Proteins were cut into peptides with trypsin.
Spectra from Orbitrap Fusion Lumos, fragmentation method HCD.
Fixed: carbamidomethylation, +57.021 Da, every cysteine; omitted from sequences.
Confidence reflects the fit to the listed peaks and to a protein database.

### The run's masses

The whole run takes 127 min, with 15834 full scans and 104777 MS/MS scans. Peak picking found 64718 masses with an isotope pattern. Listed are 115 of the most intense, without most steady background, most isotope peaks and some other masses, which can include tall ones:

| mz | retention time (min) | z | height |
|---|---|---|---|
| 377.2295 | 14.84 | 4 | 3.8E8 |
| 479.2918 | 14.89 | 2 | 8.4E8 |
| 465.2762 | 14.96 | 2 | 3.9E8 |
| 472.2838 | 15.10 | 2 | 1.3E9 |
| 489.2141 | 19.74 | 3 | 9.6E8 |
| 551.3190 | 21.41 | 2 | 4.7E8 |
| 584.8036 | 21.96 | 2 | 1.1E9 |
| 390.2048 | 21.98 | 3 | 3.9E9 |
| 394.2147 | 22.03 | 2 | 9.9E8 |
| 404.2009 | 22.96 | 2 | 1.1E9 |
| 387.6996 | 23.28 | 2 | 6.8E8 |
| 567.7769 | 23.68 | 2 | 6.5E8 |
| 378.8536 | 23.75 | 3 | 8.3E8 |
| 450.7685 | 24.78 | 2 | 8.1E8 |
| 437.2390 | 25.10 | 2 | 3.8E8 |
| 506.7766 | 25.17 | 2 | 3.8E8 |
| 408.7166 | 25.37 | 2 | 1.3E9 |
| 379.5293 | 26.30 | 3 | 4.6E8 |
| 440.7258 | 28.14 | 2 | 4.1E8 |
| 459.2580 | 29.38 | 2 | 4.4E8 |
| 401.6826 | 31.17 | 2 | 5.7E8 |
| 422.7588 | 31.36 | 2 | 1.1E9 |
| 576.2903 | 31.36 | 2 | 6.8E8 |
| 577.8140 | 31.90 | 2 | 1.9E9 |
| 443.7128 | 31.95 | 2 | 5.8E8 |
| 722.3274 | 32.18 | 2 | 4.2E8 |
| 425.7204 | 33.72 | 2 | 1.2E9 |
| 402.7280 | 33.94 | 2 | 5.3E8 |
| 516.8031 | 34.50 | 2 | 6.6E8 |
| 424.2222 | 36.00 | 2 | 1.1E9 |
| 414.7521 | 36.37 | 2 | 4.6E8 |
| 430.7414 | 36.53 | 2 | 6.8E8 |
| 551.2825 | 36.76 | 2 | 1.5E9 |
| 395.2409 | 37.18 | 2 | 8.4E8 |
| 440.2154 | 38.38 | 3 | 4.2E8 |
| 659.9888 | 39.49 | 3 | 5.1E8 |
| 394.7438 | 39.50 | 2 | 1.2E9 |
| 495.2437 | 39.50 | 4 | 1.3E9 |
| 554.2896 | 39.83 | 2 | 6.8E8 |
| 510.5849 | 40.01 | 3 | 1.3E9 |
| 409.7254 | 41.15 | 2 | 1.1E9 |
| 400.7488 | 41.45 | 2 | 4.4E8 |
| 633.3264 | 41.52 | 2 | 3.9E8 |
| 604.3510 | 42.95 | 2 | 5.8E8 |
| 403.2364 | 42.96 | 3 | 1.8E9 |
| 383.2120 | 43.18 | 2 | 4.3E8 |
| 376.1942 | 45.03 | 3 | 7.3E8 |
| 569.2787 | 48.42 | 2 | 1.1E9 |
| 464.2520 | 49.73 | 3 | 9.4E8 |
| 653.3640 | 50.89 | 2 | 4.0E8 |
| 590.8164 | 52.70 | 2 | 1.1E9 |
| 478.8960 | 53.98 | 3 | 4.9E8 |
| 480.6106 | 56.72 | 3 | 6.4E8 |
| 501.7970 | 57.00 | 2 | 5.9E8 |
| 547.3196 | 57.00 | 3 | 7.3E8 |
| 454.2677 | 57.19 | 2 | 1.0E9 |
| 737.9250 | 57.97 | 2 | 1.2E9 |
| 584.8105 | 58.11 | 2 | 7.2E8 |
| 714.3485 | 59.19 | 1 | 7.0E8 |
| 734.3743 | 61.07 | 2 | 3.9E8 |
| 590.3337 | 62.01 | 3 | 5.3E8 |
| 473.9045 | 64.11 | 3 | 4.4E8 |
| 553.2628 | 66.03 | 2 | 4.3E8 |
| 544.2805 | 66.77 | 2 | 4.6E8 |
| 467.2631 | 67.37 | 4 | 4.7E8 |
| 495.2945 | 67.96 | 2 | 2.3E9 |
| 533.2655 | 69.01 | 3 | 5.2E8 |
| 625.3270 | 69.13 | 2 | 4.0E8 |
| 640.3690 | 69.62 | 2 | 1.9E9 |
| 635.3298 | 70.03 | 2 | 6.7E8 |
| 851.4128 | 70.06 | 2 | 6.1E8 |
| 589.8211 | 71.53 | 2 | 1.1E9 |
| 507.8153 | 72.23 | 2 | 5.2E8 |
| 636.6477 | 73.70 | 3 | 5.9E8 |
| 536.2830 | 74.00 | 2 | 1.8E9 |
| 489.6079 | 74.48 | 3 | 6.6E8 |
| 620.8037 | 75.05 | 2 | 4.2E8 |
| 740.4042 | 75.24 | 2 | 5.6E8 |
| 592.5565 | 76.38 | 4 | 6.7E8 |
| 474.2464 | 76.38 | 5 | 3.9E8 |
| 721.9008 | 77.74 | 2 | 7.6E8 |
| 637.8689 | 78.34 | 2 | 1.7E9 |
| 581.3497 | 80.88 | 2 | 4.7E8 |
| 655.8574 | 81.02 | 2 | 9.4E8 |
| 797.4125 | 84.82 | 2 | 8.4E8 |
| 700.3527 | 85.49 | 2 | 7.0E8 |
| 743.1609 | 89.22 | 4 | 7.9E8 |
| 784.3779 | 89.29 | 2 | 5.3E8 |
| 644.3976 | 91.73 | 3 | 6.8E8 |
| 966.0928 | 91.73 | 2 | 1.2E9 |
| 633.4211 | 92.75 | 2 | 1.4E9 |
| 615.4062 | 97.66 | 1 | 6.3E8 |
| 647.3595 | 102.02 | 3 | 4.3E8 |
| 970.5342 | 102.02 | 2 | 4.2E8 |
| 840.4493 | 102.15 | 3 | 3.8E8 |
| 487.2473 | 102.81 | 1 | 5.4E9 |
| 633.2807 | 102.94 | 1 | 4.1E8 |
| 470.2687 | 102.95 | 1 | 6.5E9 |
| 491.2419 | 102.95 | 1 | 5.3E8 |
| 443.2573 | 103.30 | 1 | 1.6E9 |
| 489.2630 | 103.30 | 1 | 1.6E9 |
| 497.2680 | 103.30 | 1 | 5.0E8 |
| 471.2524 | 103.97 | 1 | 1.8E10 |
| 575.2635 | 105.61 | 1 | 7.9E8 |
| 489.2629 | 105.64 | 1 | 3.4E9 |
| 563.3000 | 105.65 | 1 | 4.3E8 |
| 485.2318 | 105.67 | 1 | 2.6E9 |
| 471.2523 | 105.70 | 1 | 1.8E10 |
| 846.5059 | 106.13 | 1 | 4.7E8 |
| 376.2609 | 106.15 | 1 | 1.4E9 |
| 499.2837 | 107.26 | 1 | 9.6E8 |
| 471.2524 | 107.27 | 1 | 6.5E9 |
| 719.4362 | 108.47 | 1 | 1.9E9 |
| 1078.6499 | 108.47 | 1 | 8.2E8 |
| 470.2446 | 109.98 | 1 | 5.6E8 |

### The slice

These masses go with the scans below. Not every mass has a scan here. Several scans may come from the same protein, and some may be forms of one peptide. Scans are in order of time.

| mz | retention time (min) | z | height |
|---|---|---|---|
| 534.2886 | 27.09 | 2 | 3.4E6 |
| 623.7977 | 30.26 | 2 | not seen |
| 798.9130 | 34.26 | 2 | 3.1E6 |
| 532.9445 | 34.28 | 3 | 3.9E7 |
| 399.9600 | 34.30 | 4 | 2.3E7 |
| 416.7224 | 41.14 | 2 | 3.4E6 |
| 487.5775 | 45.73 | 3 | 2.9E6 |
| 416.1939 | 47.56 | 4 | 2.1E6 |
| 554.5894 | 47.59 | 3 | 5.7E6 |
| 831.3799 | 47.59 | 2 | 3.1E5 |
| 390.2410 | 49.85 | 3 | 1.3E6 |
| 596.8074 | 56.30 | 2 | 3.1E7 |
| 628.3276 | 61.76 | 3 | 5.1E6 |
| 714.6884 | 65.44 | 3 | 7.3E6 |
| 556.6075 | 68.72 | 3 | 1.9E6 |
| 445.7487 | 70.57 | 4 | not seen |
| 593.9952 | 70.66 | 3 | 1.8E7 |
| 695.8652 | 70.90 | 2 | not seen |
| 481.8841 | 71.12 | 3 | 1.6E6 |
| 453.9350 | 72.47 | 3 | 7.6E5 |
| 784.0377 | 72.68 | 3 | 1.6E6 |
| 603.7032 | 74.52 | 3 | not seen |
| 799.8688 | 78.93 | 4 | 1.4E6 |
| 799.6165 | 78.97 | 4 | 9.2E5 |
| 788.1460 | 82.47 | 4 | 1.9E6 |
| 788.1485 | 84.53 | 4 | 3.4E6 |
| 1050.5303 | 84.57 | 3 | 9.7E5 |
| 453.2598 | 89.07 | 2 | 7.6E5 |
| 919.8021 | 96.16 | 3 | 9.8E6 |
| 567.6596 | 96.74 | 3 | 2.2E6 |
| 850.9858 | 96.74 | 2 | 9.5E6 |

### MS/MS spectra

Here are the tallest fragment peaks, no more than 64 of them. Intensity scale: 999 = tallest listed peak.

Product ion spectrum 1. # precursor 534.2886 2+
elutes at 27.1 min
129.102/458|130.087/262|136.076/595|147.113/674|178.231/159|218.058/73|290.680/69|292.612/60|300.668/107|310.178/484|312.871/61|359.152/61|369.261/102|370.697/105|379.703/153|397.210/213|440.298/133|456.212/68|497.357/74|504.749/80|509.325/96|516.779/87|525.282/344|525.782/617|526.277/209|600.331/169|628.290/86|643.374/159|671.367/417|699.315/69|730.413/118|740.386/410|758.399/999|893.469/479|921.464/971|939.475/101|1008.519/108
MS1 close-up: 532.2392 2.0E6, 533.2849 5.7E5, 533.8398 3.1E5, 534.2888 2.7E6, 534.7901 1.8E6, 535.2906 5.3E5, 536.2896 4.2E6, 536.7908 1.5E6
Peak identities: 147.11 -> y1 | 310.18 -> y2 | 397.21 -> y3 | 699.32 -> y6 | 369.26 -> b3 | 440.30 -> b4 | 600.33 -> b5 | 300.67 -> b5^2+ | 671.37 -> b6 | 758.40 -> b7 | 379.70 -> b7^2+ | 921.46 -> b8 | 129.10 -> y1-18 | 130.09 -> y1-17 | 893.47 -> y8-18 | 740.39 -> b7-18 | 370.70 -> b7-18^2+ | 643.37 -> a6 | 525.28 -> prec-18^2+ | 525.78 -> prec-17^2+ | 136.08 -> imm. Y
Peptide call: RIVACASYK (99%)

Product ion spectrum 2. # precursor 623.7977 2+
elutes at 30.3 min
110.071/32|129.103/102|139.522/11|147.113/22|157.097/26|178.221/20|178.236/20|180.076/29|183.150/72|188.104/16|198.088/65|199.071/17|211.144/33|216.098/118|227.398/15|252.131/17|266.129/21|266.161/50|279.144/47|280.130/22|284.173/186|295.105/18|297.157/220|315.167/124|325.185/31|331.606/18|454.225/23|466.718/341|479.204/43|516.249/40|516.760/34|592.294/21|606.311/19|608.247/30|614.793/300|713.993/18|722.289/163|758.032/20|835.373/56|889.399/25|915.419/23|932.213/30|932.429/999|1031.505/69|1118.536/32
Peak identities: 479.20 -> y4 | 608.25 -> y5 | 722.29 -> y6 | 835.37 -> y7 | 932.43 -> y8 | 466.72 -> y8^2+ | 1031.51 -> y9 | 516.25 -> y9^2+ | 1118.54 -> y10 | 216.10 -> b2 | 315.17 -> b3 | 198.09 -> b2-18 | 199.07 -> b2-17 | 297.16 -> b3-18 | 188.10 -> a2 | 614.79 -> prec-18^2+ | 183.15 -> PI-28 internal | 211.14 -> PI internal | 325.19 -> PIN internal
Peptide call: QSVPINESCGR (99%)

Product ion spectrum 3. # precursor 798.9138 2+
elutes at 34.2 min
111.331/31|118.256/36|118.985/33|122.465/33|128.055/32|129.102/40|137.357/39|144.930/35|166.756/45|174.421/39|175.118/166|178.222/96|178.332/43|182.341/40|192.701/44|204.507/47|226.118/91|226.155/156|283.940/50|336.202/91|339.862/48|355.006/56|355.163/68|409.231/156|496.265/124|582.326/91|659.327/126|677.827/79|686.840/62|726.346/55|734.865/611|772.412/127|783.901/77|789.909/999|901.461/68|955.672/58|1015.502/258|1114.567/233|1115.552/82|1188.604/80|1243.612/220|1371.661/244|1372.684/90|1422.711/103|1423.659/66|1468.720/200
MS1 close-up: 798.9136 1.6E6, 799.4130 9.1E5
Peak identities: 175.12 -> y1 | 409.23 -> y3 | 496.27 -> y4 | 659.33 -> y5 | 772.41 -> y6 | 901.46 -> y7 | 1015.50 -> y8 | 1114.57 -> y9 | 1243.61 -> y10 | 1371.66 -> y11 | 1468.72 -> y12 | 734.87 -> y12^2+ | 226.16 -> b2 | 582.33 -> b5 | 1188.60 -> b10 | 1422.71 -> b12 | 677.83 -> y11-17^2+ | 726.35 -> y12-17^2+ | 336.20 -> b3-18 | 789.91 -> prec-18^2+ | 226.12 -> PQ internal | 355.16 -> PQE internal
Peptide call: KPQEVNELYSPHR (99%)

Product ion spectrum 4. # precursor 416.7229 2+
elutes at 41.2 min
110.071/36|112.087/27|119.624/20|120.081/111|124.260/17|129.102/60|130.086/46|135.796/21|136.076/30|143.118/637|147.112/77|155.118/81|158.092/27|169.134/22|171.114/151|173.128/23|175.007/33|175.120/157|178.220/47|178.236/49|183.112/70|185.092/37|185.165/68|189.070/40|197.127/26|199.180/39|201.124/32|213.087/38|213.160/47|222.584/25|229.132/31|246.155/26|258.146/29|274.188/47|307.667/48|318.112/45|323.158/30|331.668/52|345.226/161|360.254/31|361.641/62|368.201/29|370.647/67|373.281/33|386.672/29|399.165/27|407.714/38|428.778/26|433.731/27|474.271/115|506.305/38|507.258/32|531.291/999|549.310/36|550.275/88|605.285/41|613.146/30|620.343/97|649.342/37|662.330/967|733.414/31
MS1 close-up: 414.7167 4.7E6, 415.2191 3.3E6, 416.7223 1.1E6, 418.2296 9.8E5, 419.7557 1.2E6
Peak identities: 175.12 -> y1 | 246.16 -> y2 | 345.23 -> y3 | 474.27 -> y4 | 531.29 -> y5 | 662.33 -> y6 | 331.67 -> y6^2+ | 171.11 -> b2 | 158.09 -> y1-17 | 229.13 -> y2-17 | 323.16 -> y6-17^2+ | 143.12 -> a2 | 407.71 -> prec-18^2+ | 189.07 -> MG internal | 318.11 -> MGE internal | 112.09 -> imm. R-17
Peptide call: GLMGEVAR (99%)

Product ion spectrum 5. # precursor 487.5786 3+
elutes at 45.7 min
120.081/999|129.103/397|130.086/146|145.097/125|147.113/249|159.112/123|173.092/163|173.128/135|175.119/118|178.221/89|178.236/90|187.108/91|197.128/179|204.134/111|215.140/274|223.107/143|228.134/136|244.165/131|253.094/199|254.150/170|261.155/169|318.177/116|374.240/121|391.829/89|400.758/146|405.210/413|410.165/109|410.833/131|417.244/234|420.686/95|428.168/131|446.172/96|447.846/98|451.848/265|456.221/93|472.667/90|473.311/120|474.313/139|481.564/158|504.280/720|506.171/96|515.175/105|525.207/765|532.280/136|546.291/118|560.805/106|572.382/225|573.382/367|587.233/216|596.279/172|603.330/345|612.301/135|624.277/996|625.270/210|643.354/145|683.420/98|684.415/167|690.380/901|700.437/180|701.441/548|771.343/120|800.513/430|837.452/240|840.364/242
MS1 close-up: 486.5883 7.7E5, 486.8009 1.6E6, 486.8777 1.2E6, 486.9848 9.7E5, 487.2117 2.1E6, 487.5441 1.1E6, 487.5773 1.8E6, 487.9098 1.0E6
Peak identities: 147.11 -> y1 | 204.13 -> y2 | 318.18 -> y3 | 405.21 -> y4 | 504.28 -> y5 | 690.38 -> y7 | 837.45 -> y8 | 253.09 -> b2 | 525.21 -> b5 | 624.28 -> b6 | 771.34 -> b7 | 129.10 -> y1-18 | 130.09 -> y1-17 | 187.11 -> y2-17 | 840.36 -> b8-18 | 420.69 -> b8-18^2+ | 596.28 -> a6 | 228.13 -> QV internal | 120.08 -> imm. F
Peptide call: DHSGQVFSVVSNGK (99%)

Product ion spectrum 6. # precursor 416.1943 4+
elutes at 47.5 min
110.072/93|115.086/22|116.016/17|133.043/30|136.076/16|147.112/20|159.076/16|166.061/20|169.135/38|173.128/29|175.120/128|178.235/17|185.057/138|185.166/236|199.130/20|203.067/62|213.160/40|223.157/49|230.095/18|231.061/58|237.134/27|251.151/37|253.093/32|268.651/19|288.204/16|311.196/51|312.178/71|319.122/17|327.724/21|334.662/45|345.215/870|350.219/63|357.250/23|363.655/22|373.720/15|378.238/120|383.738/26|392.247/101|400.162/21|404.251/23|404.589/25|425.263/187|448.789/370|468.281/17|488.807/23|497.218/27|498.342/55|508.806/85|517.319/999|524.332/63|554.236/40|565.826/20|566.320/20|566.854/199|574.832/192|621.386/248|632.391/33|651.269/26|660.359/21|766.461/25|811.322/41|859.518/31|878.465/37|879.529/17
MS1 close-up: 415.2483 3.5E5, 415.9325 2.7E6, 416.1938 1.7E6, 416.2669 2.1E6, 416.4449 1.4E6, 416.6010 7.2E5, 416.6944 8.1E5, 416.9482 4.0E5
Peak identities: 175.12 -> y1 | 312.18 -> y2 | 425.26 -> y3 | 524.33 -> y4 | 621.39 -> y5 | 311.20 -> y5^2+ | 878.47 -> y7 | 231.06 -> b2 | 203.07 -> a2 | 110.07 -> imm. H | 133.04 -> imm. C(cam)
Peptide call: DDGPFHDPCPVIHR (99%)

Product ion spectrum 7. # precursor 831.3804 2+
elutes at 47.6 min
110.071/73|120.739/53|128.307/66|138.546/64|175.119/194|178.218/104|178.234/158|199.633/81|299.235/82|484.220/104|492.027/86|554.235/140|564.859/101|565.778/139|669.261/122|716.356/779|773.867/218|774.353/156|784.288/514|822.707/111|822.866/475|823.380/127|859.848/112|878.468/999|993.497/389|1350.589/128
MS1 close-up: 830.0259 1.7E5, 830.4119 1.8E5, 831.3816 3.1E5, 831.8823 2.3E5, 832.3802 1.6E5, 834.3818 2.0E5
Peak identities: 175.12 -> y1 | 878.47 -> y7 | 993.50 -> y8 | 565.78 -> y9^2+ | 716.36 -> y12^2+ | 773.87 -> y13^2+ | 669.26 -> b6 | 784.29 -> b7 | 1350.59 -> b12 | 822.87 -> prec-17^2+ | 110.07 -> imm. H
Peptide call: DDGPFHDPCPVIHR (99%)

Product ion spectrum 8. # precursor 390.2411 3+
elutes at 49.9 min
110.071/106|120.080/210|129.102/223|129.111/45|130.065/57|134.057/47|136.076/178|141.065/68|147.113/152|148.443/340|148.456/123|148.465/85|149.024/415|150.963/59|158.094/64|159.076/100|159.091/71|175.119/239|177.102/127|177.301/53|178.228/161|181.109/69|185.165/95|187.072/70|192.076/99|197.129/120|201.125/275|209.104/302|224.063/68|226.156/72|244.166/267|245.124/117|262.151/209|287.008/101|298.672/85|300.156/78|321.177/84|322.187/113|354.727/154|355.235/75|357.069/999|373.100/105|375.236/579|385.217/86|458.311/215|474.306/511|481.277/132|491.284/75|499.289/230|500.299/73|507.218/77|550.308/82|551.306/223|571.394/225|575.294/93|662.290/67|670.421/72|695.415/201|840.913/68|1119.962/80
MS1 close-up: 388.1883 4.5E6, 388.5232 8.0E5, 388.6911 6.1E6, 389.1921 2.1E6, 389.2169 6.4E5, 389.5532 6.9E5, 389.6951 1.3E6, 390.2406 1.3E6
Peak identities: 175.12 -> y1 | 262.15 -> y2 | 375.24 -> y3 | 474.31 -> y4 | 670.42 -> y6 | 187.07 -> b2 | 300.16 -> b3 | 499.29 -> b5 | 298.67 -> b6^2+ | 695.42 -> b7 | 158.09 -> y1-17 | 245.12 -> y2-17 | 481.28 -> b5-18 | 159.08 -> a2
Peptide call: GELKAPVVLSR (99%)

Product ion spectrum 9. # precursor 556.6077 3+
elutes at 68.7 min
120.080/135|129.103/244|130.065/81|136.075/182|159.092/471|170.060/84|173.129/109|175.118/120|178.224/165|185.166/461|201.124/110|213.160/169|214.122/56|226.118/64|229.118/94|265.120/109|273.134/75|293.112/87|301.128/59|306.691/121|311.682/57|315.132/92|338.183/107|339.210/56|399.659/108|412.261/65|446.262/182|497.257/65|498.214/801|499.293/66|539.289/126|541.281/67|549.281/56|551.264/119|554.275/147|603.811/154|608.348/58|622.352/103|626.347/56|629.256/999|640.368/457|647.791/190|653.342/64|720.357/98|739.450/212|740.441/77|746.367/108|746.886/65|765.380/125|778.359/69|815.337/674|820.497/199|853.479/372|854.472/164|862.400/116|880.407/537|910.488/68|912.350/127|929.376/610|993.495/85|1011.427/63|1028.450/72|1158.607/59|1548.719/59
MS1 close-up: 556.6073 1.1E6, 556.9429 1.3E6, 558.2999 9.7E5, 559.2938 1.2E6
Peak identities: 175.12 -> y1 | 338.18 -> y2 | 498.21 -> y3 | 629.26 -> y4 | 315.13 -> y4^2+ | 815.34 -> y5 | 929.38 -> y6 | 1028.45 -> y7 | 720.36 -> y11^2+ | 229.12 -> b2 | 640.37 -> b6 | 853.48 -> b8 | 399.66 -> y5-17^2+ | 912.35 -> y6-17 | 1011.43 -> y7-17 | 647.79 -> y10-17^2+ | 622.35 -> b6-18 | 311.68 -> b6-18^2+ | 201.12 -> a2 | 273.13 -> NW-28 internal | 301.13 -> NW internal | 136.08 -> imm. Y | 159.09 -> imm. W
Peptide call: LDKPSVVNWMCYR (99%)

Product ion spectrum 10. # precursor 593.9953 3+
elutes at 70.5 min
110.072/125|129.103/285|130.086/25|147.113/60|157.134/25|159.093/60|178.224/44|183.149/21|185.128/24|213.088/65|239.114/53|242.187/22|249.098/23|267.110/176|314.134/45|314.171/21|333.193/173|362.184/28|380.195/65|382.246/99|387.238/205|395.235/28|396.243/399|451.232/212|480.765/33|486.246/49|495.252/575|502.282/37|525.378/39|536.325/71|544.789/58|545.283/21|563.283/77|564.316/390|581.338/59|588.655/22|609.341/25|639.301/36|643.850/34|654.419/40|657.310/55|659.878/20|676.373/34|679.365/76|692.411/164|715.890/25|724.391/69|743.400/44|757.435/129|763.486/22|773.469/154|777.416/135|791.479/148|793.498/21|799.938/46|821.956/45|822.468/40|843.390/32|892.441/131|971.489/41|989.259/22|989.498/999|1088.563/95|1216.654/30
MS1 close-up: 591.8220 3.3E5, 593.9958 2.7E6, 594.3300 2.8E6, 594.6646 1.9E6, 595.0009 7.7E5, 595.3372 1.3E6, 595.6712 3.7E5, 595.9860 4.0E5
Peak identities: 147.11 -> y1 | 333.19 -> y2 | 563.28 -> y4 | 676.37 -> y5 | 777.42 -> y6 | 892.44 -> y7 | 989.50 -> y8 | 495.25 -> y8^2+ | 1088.56 -> y9 | 544.79 -> y9^2+ | 1216.65 -> y10 | 757.44 -> y13^2+ | 821.96 -> y14^2+ | 267.11 -> b2 | 380.20 -> b3 | 451.23 -> b4 | 564.32 -> b5 | 692.41 -> b6 | 791.48 -> b7 | 396.24 -> b7^2+ | 502.28 -> b9^2+ | 609.34 -> b11^2+ | 659.88 -> b12^2+ | 724.39 -> b13^2+ | 129.10 -> y1-18 | 130.09 -> y1-17 | 971.49 -> y8-18 | 486.25 -> y8-18^2+ | 249.10 -> b2-18 | 362.18 -> b3-18 | 773.47 -> b7-18 | 387.24 -> b7-18^2+ | 715.89 -> b13-17^2+ | 239.11 -> a2 | 536.33 -> a5 | 763.49 -> a7 | 157.13 -> LA-28 internal | 185.13 -> LA internal | 213.09 -> PD internal | 242.19 -> IK internal | 314.13 -> PDT internal | 314.17 -> ELA internal | 657.31 -> PDTITE internal | 110.07 -> imm. H | 159.09 -> imm. W
Peptide call: HELAIKVPDTITEWK (99%)

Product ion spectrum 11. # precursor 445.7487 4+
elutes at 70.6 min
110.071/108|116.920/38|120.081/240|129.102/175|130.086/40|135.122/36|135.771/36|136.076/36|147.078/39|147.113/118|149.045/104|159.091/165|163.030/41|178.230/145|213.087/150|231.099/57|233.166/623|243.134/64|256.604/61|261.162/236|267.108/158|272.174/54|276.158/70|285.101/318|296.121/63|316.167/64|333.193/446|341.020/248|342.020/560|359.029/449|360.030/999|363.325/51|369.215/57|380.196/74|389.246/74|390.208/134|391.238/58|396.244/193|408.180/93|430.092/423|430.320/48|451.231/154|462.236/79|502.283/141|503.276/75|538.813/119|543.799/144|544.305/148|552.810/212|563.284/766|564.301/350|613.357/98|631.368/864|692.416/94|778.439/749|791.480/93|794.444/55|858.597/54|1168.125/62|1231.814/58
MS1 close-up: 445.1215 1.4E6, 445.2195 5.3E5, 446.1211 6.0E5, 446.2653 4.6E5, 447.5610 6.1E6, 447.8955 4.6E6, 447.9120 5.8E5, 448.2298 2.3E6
The same neutral mass as scan 10, at another charge and at about the same time. Recurring here: scan 10's b4, b6, b7, b7^2+, b9^2+, y1, y2 and y4.
Peak identities: 147.11 -> y1 | 333.19 -> y2 | 462.24 -> y3 | 563.28 -> y4 | 267.11 -> b2 | 380.20 -> b3 | 451.23 -> b4 | 692.42 -> b6 | 791.48 -> b7 | 396.24 -> b7^2+ | 502.28 -> b9^2+ | 552.81 -> b10^2+ | 129.10 -> y1-18 | 130.09 -> y1-17 | 316.17 -> y2-17 | 543.80 -> b10-18^2+ | 110.07 -> imm. H | 159.09 -> imm. W | 544.31 -> b10-18^2+ iso1
Peptide call: HELAIKVPDTITEWK (99%)

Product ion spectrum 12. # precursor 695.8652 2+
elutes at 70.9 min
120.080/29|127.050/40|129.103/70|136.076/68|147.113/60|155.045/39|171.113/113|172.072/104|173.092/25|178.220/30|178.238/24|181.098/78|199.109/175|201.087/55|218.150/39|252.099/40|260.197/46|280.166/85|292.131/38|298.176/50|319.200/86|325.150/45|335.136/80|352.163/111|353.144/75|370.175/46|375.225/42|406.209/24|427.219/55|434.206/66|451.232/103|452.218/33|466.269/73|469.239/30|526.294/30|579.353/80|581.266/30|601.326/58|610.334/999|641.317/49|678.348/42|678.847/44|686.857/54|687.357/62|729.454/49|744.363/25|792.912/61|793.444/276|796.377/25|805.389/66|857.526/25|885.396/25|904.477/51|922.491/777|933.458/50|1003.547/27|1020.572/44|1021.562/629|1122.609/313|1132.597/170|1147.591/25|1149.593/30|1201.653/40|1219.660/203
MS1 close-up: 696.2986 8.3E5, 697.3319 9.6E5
Peak identities: 147.11 -> y1 | 218.15 -> y2 | 319.20 -> y3 | 466.27 -> y4 | 579.35 -> y5 | 793.44 -> y7 | 922.49 -> y8 | 1021.56 -> y9 | 1122.61 -> y10 | 1219.66 -> y11 | 610.33 -> y11^2+ | 172.07 -> b2 | 370.18 -> b4 | 469.24 -> b5 | 129.10 -> y1-18 | 904.48 -> y8-18 | 1003.55 -> y9-18 | 1201.65 -> y11-18 | 601.33 -> y11-18^2+ | 155.05 -> b2-17 | 252.10 -> b3-17 | 352.16 -> b4-18 | 353.14 -> b4-17 | 451.23 -> b5-18 | 452.22 -> b5-17 | 581.27 -> b6-17 | 686.86 -> prec-18^2+ | 687.36 -> prec-17^2+ | 171.11 -> PT-28 internal | 173.09 -> TA internal | 181.10 -> PT-18 internal | 199.11 -> PT internal | 280.17 -> PTV-18 internal | 298.18 -> PTV internal | 427.22 -> PTVE internal | 641.32 -> PTVEVD internal | 120.08 -> imm. F
Peptide call: GNPTVEVDLFTAK (99%)

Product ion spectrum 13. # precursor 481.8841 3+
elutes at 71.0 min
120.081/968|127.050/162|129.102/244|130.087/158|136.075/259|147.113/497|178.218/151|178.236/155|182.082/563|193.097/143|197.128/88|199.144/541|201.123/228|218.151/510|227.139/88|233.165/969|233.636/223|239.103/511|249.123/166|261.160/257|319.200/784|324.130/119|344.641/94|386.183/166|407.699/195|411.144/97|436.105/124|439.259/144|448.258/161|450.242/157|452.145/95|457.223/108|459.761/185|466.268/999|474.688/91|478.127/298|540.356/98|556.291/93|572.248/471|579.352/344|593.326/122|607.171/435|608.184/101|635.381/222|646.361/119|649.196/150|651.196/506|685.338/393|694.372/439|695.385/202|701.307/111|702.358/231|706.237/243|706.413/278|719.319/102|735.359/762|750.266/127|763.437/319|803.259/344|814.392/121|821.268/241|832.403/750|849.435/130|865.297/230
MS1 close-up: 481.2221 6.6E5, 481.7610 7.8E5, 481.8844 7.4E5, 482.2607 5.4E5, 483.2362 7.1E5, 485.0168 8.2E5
Against scan 12, this peptide measures about 52.91 Da heavier. The peaks in common include that scan's y1, y2, y3, y4 and y5.
Peak identities: 147.11 -> y1 | 218.15 -> y2 | 319.20 -> y3 | 466.27 -> y4 | 233.64 -> y4^2+ | 579.35 -> y5 | 651.20 -> b6 | 750.27 -> b7 | 865.30 -> b8 | 129.10 -> y1-18 | 130.09 -> y1-17 | 201.12 -> y2-17 | 448.26 -> y4-18 | 120.08 -> imm. F
Peptide call: GNPTVEVDLFTAK with an iron(III) ion in place of three protons (+52.911 Da); the site is not settled (90%)

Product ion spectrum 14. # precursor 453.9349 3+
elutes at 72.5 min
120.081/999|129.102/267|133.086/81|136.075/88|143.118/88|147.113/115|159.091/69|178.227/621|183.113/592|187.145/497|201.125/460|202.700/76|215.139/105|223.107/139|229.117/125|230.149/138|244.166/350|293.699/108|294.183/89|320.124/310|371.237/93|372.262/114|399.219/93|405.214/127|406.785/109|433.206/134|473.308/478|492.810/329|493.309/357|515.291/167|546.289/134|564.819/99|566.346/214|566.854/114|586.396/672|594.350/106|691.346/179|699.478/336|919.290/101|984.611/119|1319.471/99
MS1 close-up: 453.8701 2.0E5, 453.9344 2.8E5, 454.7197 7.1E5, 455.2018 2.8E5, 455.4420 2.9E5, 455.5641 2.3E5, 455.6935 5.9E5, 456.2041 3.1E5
Peak identities: 147.11 -> y1 | 244.17 -> y2 | 372.26 -> y3 | 473.31 -> y4 | 586.40 -> y5 | 293.70 -> y5^2+ | 699.48 -> y6 | 406.79 -> y7^2+ | 984.61 -> y9 | 492.81 -> y9^2+ | 566.35 -> y10^2+ | 229.12 -> b2 | 433.21 -> b4 | 129.10 -> y1-18 | 201.13 -> a2 | 405.21 -> a4 | 187.15 -> LT-28 internal | 215.14 -> LT internal | 230.15 -> TK internal | 320.12 -> FGD internal | 120.08 -> imm. F | 493.31 -> y9^2+ iso1
Peptide call: EVFGDLLLTKPK (99%)

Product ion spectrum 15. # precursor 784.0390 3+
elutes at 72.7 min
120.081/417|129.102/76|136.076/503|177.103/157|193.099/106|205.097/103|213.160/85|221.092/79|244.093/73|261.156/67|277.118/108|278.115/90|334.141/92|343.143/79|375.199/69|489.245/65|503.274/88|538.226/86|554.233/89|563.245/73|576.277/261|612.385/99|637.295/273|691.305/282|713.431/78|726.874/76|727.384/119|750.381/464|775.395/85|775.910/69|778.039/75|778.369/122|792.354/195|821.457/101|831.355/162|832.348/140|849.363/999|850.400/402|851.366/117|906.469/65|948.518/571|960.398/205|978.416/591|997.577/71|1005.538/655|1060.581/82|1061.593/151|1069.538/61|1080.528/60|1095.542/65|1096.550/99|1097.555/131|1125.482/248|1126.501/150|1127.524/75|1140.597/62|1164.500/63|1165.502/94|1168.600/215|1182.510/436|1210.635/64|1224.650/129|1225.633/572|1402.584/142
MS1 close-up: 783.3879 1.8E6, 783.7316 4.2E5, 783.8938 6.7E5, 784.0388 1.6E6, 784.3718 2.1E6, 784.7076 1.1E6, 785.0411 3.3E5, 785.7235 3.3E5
Peak identities: 261.16 -> y2 | 375.20 -> y3 | 489.25 -> y4 | 576.28 -> y5 | 691.31 -> y6 | 792.35 -> y7 | 849.36 -> y8 | 978.42 -> y9 | 1125.48 -> y10 | 563.25 -> y10^2+ | 1182.51 -> y11 | 1402.58 -> y13 | 538.23 -> b5 | 637.30 -> b6 | 750.38 -> b7 | 948.52 -> b9 | 1005.54 -> b10 | 503.27 -> b10^2+ | 1168.60 -> b11 | 1225.63 -> b12 | 129.10 -> y1-18 | 831.36 -> y8-18 | 832.35 -> y8-17 | 960.40 -> y9-18 | 554.23 -> y10-18^2+ | 1164.50 -> y11-18 | 778.04 -> prec-18^3+ | 778.37 -> prec-17^3+ | 177.10 -> GF-28 internal | 193.10 -> GY-28 internal | 205.10 -> GF internal | 213.16 -> VL internal | 221.09 -> GY internal | 277.12 -> FE internal | 278.12 -> GYG internal | 334.14 -> GFE internal | 120.08 -> imm. F | 136.08 -> imm. Y
Peptide call: DLDHGVLVVGYGFEGTDSNNNK (99%)

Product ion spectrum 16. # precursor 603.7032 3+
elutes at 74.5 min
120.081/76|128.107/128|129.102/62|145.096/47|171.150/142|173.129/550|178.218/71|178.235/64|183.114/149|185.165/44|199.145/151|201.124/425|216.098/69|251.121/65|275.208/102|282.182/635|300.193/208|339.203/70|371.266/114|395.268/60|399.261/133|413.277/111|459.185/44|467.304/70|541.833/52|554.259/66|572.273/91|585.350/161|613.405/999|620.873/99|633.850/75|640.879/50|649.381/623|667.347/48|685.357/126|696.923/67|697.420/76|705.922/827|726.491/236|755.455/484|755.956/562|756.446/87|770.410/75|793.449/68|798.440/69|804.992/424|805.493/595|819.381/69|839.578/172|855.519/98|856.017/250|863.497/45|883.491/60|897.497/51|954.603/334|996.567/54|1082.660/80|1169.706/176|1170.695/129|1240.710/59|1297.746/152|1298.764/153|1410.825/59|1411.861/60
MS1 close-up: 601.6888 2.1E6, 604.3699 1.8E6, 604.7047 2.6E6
Peak identities: 275.21 -> y2 | 613.41 -> y5 | 726.49 -> y6 | 839.58 -> y7 | 954.60 -> y8 | 1082.66 -> y9 | 541.83 -> y9^2+ | 1169.71 -> y10 | 585.35 -> y10^2+ | 620.87 -> y11^2+ | 1297.75 -> y12 | 649.38 -> y12^2+ | 1410.83 -> y13 | 705.92 -> y13^2+ | 755.46 -> y14^2+ | 804.99 -> y15^2+ | 855.52 -> y16^2+ | 201.12 -> b2 | 300.19 -> b3 | 399.26 -> b4 | 129.10 -> y1-18 | 371.27 -> y3-17 | 696.92 -> y13-18^2+ | 183.11 -> b2-18 | 282.18 -> b3-18 | 173.13 -> a2 | 171.15 -> VV-28 internal | 199.15 -> VV internal | 216.10 -> SQ internal | 339.20 -> IPQ internal | 413.28 -> TVVL internal | 697.42 -> y13-18^2+ iso1 | 755.96 -> y14^2+ iso1 | 805.49 -> y15^2+ iso1
Peptide call: VTVVLGASQDIIPQLKK (99%)

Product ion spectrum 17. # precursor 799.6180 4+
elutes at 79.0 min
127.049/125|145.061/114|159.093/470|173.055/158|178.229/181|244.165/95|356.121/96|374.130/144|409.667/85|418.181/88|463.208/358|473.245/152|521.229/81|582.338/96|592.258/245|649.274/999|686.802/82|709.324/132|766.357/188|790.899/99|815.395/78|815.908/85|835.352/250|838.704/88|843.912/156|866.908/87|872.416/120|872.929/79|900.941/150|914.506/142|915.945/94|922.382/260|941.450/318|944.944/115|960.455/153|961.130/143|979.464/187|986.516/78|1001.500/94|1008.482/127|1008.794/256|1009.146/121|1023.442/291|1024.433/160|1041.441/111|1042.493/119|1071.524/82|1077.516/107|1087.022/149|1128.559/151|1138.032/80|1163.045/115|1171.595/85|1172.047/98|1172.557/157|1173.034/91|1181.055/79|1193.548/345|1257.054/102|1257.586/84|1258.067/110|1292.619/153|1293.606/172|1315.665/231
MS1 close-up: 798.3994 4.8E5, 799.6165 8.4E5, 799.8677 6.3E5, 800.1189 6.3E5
Peak identities: 463.21 -> y4 | 592.26 -> y5 | 649.27 -> y6 | 835.35 -> y7 | 418.18 -> y7^2+ | 922.38 -> y8 | 1023.44 -> y9 | 1193.55 -> y11 | 1292.62 -> y12 | 1257.05 -> y21^2+ | 941.45 -> y24^3+ | 960.46 -> y25^3+ | 979.46 -> y26^3+ | 1008.48 -> y27^3+ | 173.06 -> b2 | 374.13 -> b5 | 1087.02 -> b20^2+ | 1181.06 -> b22^2+ | 409.67 -> y7-17^2+ | 356.12 -> b5-18 | 1172.05 -> b22-18^2+ | 1172.56 -> b22-17^2+ | 1293.61 -> b24-18^2+ | 145.06 -> a2 | 159.09 -> imm. W
Peptide call: GDSGGPLVCQHEETWHLVGITSWGEGCAR (90%)

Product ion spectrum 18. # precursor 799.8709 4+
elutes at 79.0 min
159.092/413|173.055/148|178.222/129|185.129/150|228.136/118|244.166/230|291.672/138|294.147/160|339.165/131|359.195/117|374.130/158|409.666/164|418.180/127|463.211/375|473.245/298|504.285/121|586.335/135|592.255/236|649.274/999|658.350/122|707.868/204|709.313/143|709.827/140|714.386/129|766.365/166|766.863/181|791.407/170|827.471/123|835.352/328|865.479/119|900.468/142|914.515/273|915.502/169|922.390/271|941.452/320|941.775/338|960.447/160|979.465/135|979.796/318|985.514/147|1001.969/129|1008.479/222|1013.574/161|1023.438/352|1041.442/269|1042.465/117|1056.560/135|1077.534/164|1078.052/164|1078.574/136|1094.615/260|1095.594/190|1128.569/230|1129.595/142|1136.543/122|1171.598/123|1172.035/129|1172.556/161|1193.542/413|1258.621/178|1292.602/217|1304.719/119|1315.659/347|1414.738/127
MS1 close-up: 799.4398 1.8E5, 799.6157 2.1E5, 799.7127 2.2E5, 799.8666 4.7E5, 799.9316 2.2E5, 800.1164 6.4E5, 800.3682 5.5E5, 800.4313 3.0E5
Peak identities: 463.21 -> y4 | 592.26 -> y5 | 649.27 -> y6 | 835.35 -> y7 | 418.18 -> y7^2+ | 922.39 -> y8 | 1023.44 -> y9 | 1136.54 -> y10 | 1193.54 -> y11 | 1292.60 -> y12 | 941.45 -> y24^3+ | 960.45 -> y25^3+ | 979.47 -> y26^3+ | 1008.48 -> y27^3+ | 173.06 -> b2 | 374.13 -> b5 | 1001.97 -> b18^2+ | 409.67 -> y7-17^2+ | 1172.04 -> b22-18^2+ | 1172.56 -> b22-17^2+ | 359.20 -> GITS internal | 159.09 -> imm. W | 979.80 -> y26^3+ iso1
Peptide call: GDSGGPLVCQHEETWHLVGITSWGEGCAR isolated at M+1 (90%)

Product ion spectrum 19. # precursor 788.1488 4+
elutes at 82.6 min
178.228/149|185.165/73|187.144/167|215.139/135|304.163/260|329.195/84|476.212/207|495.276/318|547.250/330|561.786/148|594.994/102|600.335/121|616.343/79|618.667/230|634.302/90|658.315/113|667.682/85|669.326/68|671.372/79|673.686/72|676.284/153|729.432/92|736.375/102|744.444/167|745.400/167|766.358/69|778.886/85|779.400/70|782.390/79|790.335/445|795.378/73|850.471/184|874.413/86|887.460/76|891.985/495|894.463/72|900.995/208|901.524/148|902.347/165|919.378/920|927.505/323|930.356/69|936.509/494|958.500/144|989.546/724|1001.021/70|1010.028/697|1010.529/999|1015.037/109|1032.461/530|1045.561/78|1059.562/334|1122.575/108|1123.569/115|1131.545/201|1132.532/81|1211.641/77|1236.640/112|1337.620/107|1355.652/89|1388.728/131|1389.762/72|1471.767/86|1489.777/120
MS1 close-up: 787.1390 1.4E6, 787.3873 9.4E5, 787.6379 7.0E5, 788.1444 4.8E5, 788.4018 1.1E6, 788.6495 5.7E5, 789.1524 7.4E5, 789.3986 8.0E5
Peak identities: 304.16 -> y2 | 476.21 -> y4 | 547.25 -> y5 | 676.28 -> y6 | 790.34 -> y7 | 919.38 -> y8 | 1032.46 -> y9 | 1131.55 -> y10 | 215.14 -> b2 | 1388.73 -> b12 | 1489.78 -> b13 | 745.40 -> b13^2+ | 850.47 -> b15^2+ | 901.00 -> b16^2+ | 936.51 -> b17^2+ | 1010.03 -> b18^2+ | 673.69 -> b18^3+ | 1059.56 -> b19^2+ | 902.35 -> y8-17 | 1471.77 -> b13-18 | 891.99 -> b16-18^2+ | 927.51 -> b17-18^2+ | 1001.02 -> b18-18^2+ | 187.14 -> a2 | 1010.53 -> b18^2+ iso1
Peptide call: TILQMSLDHHIVTPLTAM(+15.99)VIENEAGDER (99%)

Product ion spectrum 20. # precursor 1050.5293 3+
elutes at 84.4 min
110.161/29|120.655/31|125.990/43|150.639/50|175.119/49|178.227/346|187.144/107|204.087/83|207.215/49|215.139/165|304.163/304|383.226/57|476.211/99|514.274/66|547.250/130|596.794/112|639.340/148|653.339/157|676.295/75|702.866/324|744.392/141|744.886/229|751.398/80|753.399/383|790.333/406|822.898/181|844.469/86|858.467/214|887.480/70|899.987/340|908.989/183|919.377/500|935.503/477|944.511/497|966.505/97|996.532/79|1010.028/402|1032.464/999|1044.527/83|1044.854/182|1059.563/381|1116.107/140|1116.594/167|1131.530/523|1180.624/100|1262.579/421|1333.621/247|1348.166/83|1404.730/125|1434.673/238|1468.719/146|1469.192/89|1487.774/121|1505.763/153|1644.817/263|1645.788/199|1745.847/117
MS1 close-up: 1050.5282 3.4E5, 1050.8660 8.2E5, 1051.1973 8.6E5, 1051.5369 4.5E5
Same neutral mass as scan 19, at another charge, but 2 min later. A modification may sit on another residue here, which would move the fragments between the two sites. The peaks in common include scan 19's y2, y4, y5, y6, y7, y8, y9 and y10.
Peak identities: 175.12 -> y1 | 304.16 -> y2 | 476.21 -> y4 | 547.25 -> y5 | 676.30 -> y6 | 790.33 -> y7 | 919.38 -> y8 | 1032.46 -> y9 | 1131.53 -> y10 | 1262.58 -> y11 | 1333.62 -> y12 | 1434.67 -> y13 | 1644.82 -> y15 | 822.90 -> y15^2+ | 1745.85 -> y16 | 215.14 -> b2 | 596.79 -> b10^2+ | 653.34 -> b11^2+ | 1404.73 -> b12 | 702.87 -> b12^2+ | 1505.76 -> b13 | 753.40 -> b13^2+ | 858.47 -> b15^2+ | 908.99 -> b16^2+ | 944.51 -> b17^2+ | 1010.03 -> b18^2+ | 1059.56 -> b19^2+ | 1116.11 -> b20^2+ | 1180.62 -> b21^2+ | 1487.77 -> b13-18 | 744.39 -> b13-18^2+ | 744.89 -> b13-17^2+ | 899.99 -> b16-18^2+ | 935.50 -> b17-18^2+ | 187.14 -> a2 | 1044.53 -> prec-18^3+ | 1044.85 -> prec-17^3+ | 514.27 -> PLTAM internal
Peptide call: TILQM(+15.99)SLDHHIVTPLTAMVIENEAGDER (99%)

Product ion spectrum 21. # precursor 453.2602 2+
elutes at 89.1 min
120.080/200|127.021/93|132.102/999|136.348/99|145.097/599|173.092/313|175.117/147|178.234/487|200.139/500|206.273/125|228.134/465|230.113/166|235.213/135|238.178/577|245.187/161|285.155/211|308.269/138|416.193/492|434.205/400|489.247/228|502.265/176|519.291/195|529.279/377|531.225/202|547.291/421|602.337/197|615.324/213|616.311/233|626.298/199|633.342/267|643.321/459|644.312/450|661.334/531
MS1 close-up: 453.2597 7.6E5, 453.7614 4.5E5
Peak identities: 132.10 -> y1 | 245.19 -> y2 | 173.09 -> b2 | 230.11 -> b3 | 434.21 -> b5 | 547.29 -> b6 | 661.33 -> b7 | 416.19 -> b5-18 | 529.28 -> b6-18 | 643.32 -> b7-18 | 644.31 -> b7-17 | 145.10 -> a2 | 519.29 -> a6 | 200.14 -> IN-28 internal | 228.13 -> IN internal | 285.16 -> GIN internal | 120.08 -> imm. F
Peptide call: TAGFGINIL (99%)

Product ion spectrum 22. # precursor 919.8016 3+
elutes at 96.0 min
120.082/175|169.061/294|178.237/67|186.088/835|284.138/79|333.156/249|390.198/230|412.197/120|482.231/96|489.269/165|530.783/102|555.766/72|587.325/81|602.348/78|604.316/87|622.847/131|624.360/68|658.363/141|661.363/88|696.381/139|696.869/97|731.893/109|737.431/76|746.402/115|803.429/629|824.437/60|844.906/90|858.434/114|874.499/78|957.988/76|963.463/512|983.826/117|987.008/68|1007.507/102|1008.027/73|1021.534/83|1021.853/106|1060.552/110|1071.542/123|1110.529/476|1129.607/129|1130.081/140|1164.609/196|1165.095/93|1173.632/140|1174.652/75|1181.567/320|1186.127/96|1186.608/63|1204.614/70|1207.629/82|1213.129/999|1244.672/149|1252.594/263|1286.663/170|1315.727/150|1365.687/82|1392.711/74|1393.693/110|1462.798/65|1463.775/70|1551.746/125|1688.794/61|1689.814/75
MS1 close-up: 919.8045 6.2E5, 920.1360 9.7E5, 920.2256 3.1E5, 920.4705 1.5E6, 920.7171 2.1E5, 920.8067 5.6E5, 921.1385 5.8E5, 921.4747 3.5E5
Peak identities: 390.20 -> y3 | 489.27 -> y4 | 602.35 -> y5 | 746.40 -> y7 | 803.43 -> y8 | 963.46 -> y9 | 482.23 -> y9^2+ | 1110.53 -> y10 | 555.77 -> y10^2+ | 1181.57 -> y11 | 1252.59 -> y12 | 1365.69 -> y13 | 1551.75 -> y15 | 1688.79 -> y16 | 844.91 -> y16^2+ | 957.99 -> y18^2+ | 1007.51 -> y19^2+ | 1071.54 -> y20^2+ | 1164.61 -> y21^2+ | 1213.13 -> y22^2+ | 1286.66 -> y23^2+ | 186.09 -> b2 | 333.16 -> b3 | 1392.71 -> b12 | 696.87 -> b12^2+ | 824.44 -> b15^2+ | 1204.61 -> y22-17^2+ | 169.06 -> b2-17 | 412.20 -> b4-18 | 284.14 -> PW internal | 737.43 -> PWQVLL internal | 120.08 -> imm. F
Peptide call: GQFPWQVLLHGEIAAFCGGSIVNEK (99%)

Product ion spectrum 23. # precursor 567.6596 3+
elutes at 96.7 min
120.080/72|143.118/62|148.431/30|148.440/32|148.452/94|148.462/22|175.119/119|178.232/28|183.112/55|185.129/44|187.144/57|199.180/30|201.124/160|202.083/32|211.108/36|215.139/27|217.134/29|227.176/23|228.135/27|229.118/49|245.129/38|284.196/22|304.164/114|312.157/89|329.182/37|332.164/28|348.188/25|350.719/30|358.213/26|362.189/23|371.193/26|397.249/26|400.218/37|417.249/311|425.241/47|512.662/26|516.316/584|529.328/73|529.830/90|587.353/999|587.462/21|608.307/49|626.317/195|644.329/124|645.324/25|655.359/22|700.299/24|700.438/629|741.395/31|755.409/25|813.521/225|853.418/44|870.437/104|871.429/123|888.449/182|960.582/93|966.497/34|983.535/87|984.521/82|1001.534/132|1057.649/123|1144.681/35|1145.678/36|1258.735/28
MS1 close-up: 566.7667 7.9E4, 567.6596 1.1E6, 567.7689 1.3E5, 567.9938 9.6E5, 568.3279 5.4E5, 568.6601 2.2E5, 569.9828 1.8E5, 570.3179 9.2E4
Peak identities: 175.12 -> y1 | 304.16 -> y2 | 417.25 -> y3 | 516.32 -> y4 | 587.35 -> y5 | 700.44 -> y6 | 350.72 -> y6^2+ | 813.52 -> y7 | 960.58 -> y8 | 1057.65 -> y9 | 529.33 -> y9^2+ | 1144.68 -> y10 | 1258.74 -> y11 | 229.12 -> b2 | 644.33 -> b6 | 888.45 -> b8 | 1001.53 -> b9 | 400.22 -> y3-17 | 211.11 -> b2-18 | 312.16 -> b3-18 | 425.24 -> b4-18 | 626.32 -> b6-18 | 870.44 -> b8-18 | 871.43 -> b8-17 | 983.54 -> b9-18 | 984.52 -> b9-17 | 201.12 -> a2 | 185.13 -> LA internal | 187.14 -> TL-28 internal | 199.18 -> LL-28 internal | 202.08 -> NS internal | 215.14 -> TL internal | 217.13 -> PF-28 internal | 227.18 -> LL internal | 228.14 -> LN internal | 245.13 -> PF internal | 284.20 -> LAV internal | 329.18 -> TLN internal | 332.16 -> SPF internal | 358.21 -> PFL internal | 120.08 -> imm. F | 529.83 -> y9^2+ iso1 | 1145.68 -> y10 iso1
Peptide call: EVTLNSPFLLAVLER (99%)

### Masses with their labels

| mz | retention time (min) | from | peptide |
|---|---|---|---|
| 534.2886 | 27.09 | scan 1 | RIVACASYK |
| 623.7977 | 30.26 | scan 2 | QSVPINESCGR |
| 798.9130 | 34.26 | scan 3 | KPQEVNELYSPHR |
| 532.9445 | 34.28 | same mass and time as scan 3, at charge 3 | KPQEVNELYSPHR |
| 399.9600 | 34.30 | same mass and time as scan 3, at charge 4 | KPQEVNELYSPHR |
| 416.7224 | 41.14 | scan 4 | GLMGEVAR |
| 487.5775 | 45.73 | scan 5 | DHSGQVFSVVSNGK |
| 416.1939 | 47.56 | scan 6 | DDGPFHDPCPVIHR |
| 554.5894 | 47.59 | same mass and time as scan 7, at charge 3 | DDGPFHDPCPVIHR |
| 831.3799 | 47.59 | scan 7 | DDGPFHDPCPVIHR |
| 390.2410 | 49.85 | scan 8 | GELKAPVVLSR |
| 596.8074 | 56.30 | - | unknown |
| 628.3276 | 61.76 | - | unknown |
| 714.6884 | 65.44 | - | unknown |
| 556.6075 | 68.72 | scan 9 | LDKPSVVNWMCYR |
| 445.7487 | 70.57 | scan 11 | HELAIKVPDTITEWK |
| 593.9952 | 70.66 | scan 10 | HELAIKVPDTITEWK |
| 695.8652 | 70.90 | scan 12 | GNPTVEVDLFTAK |
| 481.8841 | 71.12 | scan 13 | GNPTVEVDLFTAK plus an iron(III) ion in place of three protons (+52.911 Da), site not determined |
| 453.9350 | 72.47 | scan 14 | EVFGDLLLTKPK |
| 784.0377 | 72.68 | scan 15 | DLDHGVLVVGYGFEGTDSNNNK |
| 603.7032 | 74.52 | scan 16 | VTVVLGASQDIIPQLKK |
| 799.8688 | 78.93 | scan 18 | GDSGGPLVCQHEETWHLVGITSWGEGCAR isolated at M+1 |
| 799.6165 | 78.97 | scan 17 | GDSGGPLVCQHEETWHLVGITSWGEGCAR |
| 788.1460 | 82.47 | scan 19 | TILQMSLDHHIVTPLTAM(+15.99)VIENEAGDER |
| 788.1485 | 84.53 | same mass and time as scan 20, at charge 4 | TILQM(+15.99)SLDHHIVTPLTAMVIENEAGDER |
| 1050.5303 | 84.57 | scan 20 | TILQM(+15.99)SLDHHIVTPLTAMVIENEAGDER |
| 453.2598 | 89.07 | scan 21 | TAGFGINIL |
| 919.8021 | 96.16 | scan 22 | GQFPWQVLLHGEIAAFCGGSIVNEK |
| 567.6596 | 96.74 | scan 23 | EVTLNSPFLLAVLER |
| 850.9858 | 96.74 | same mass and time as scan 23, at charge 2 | EVTLNSPFLLAVLER |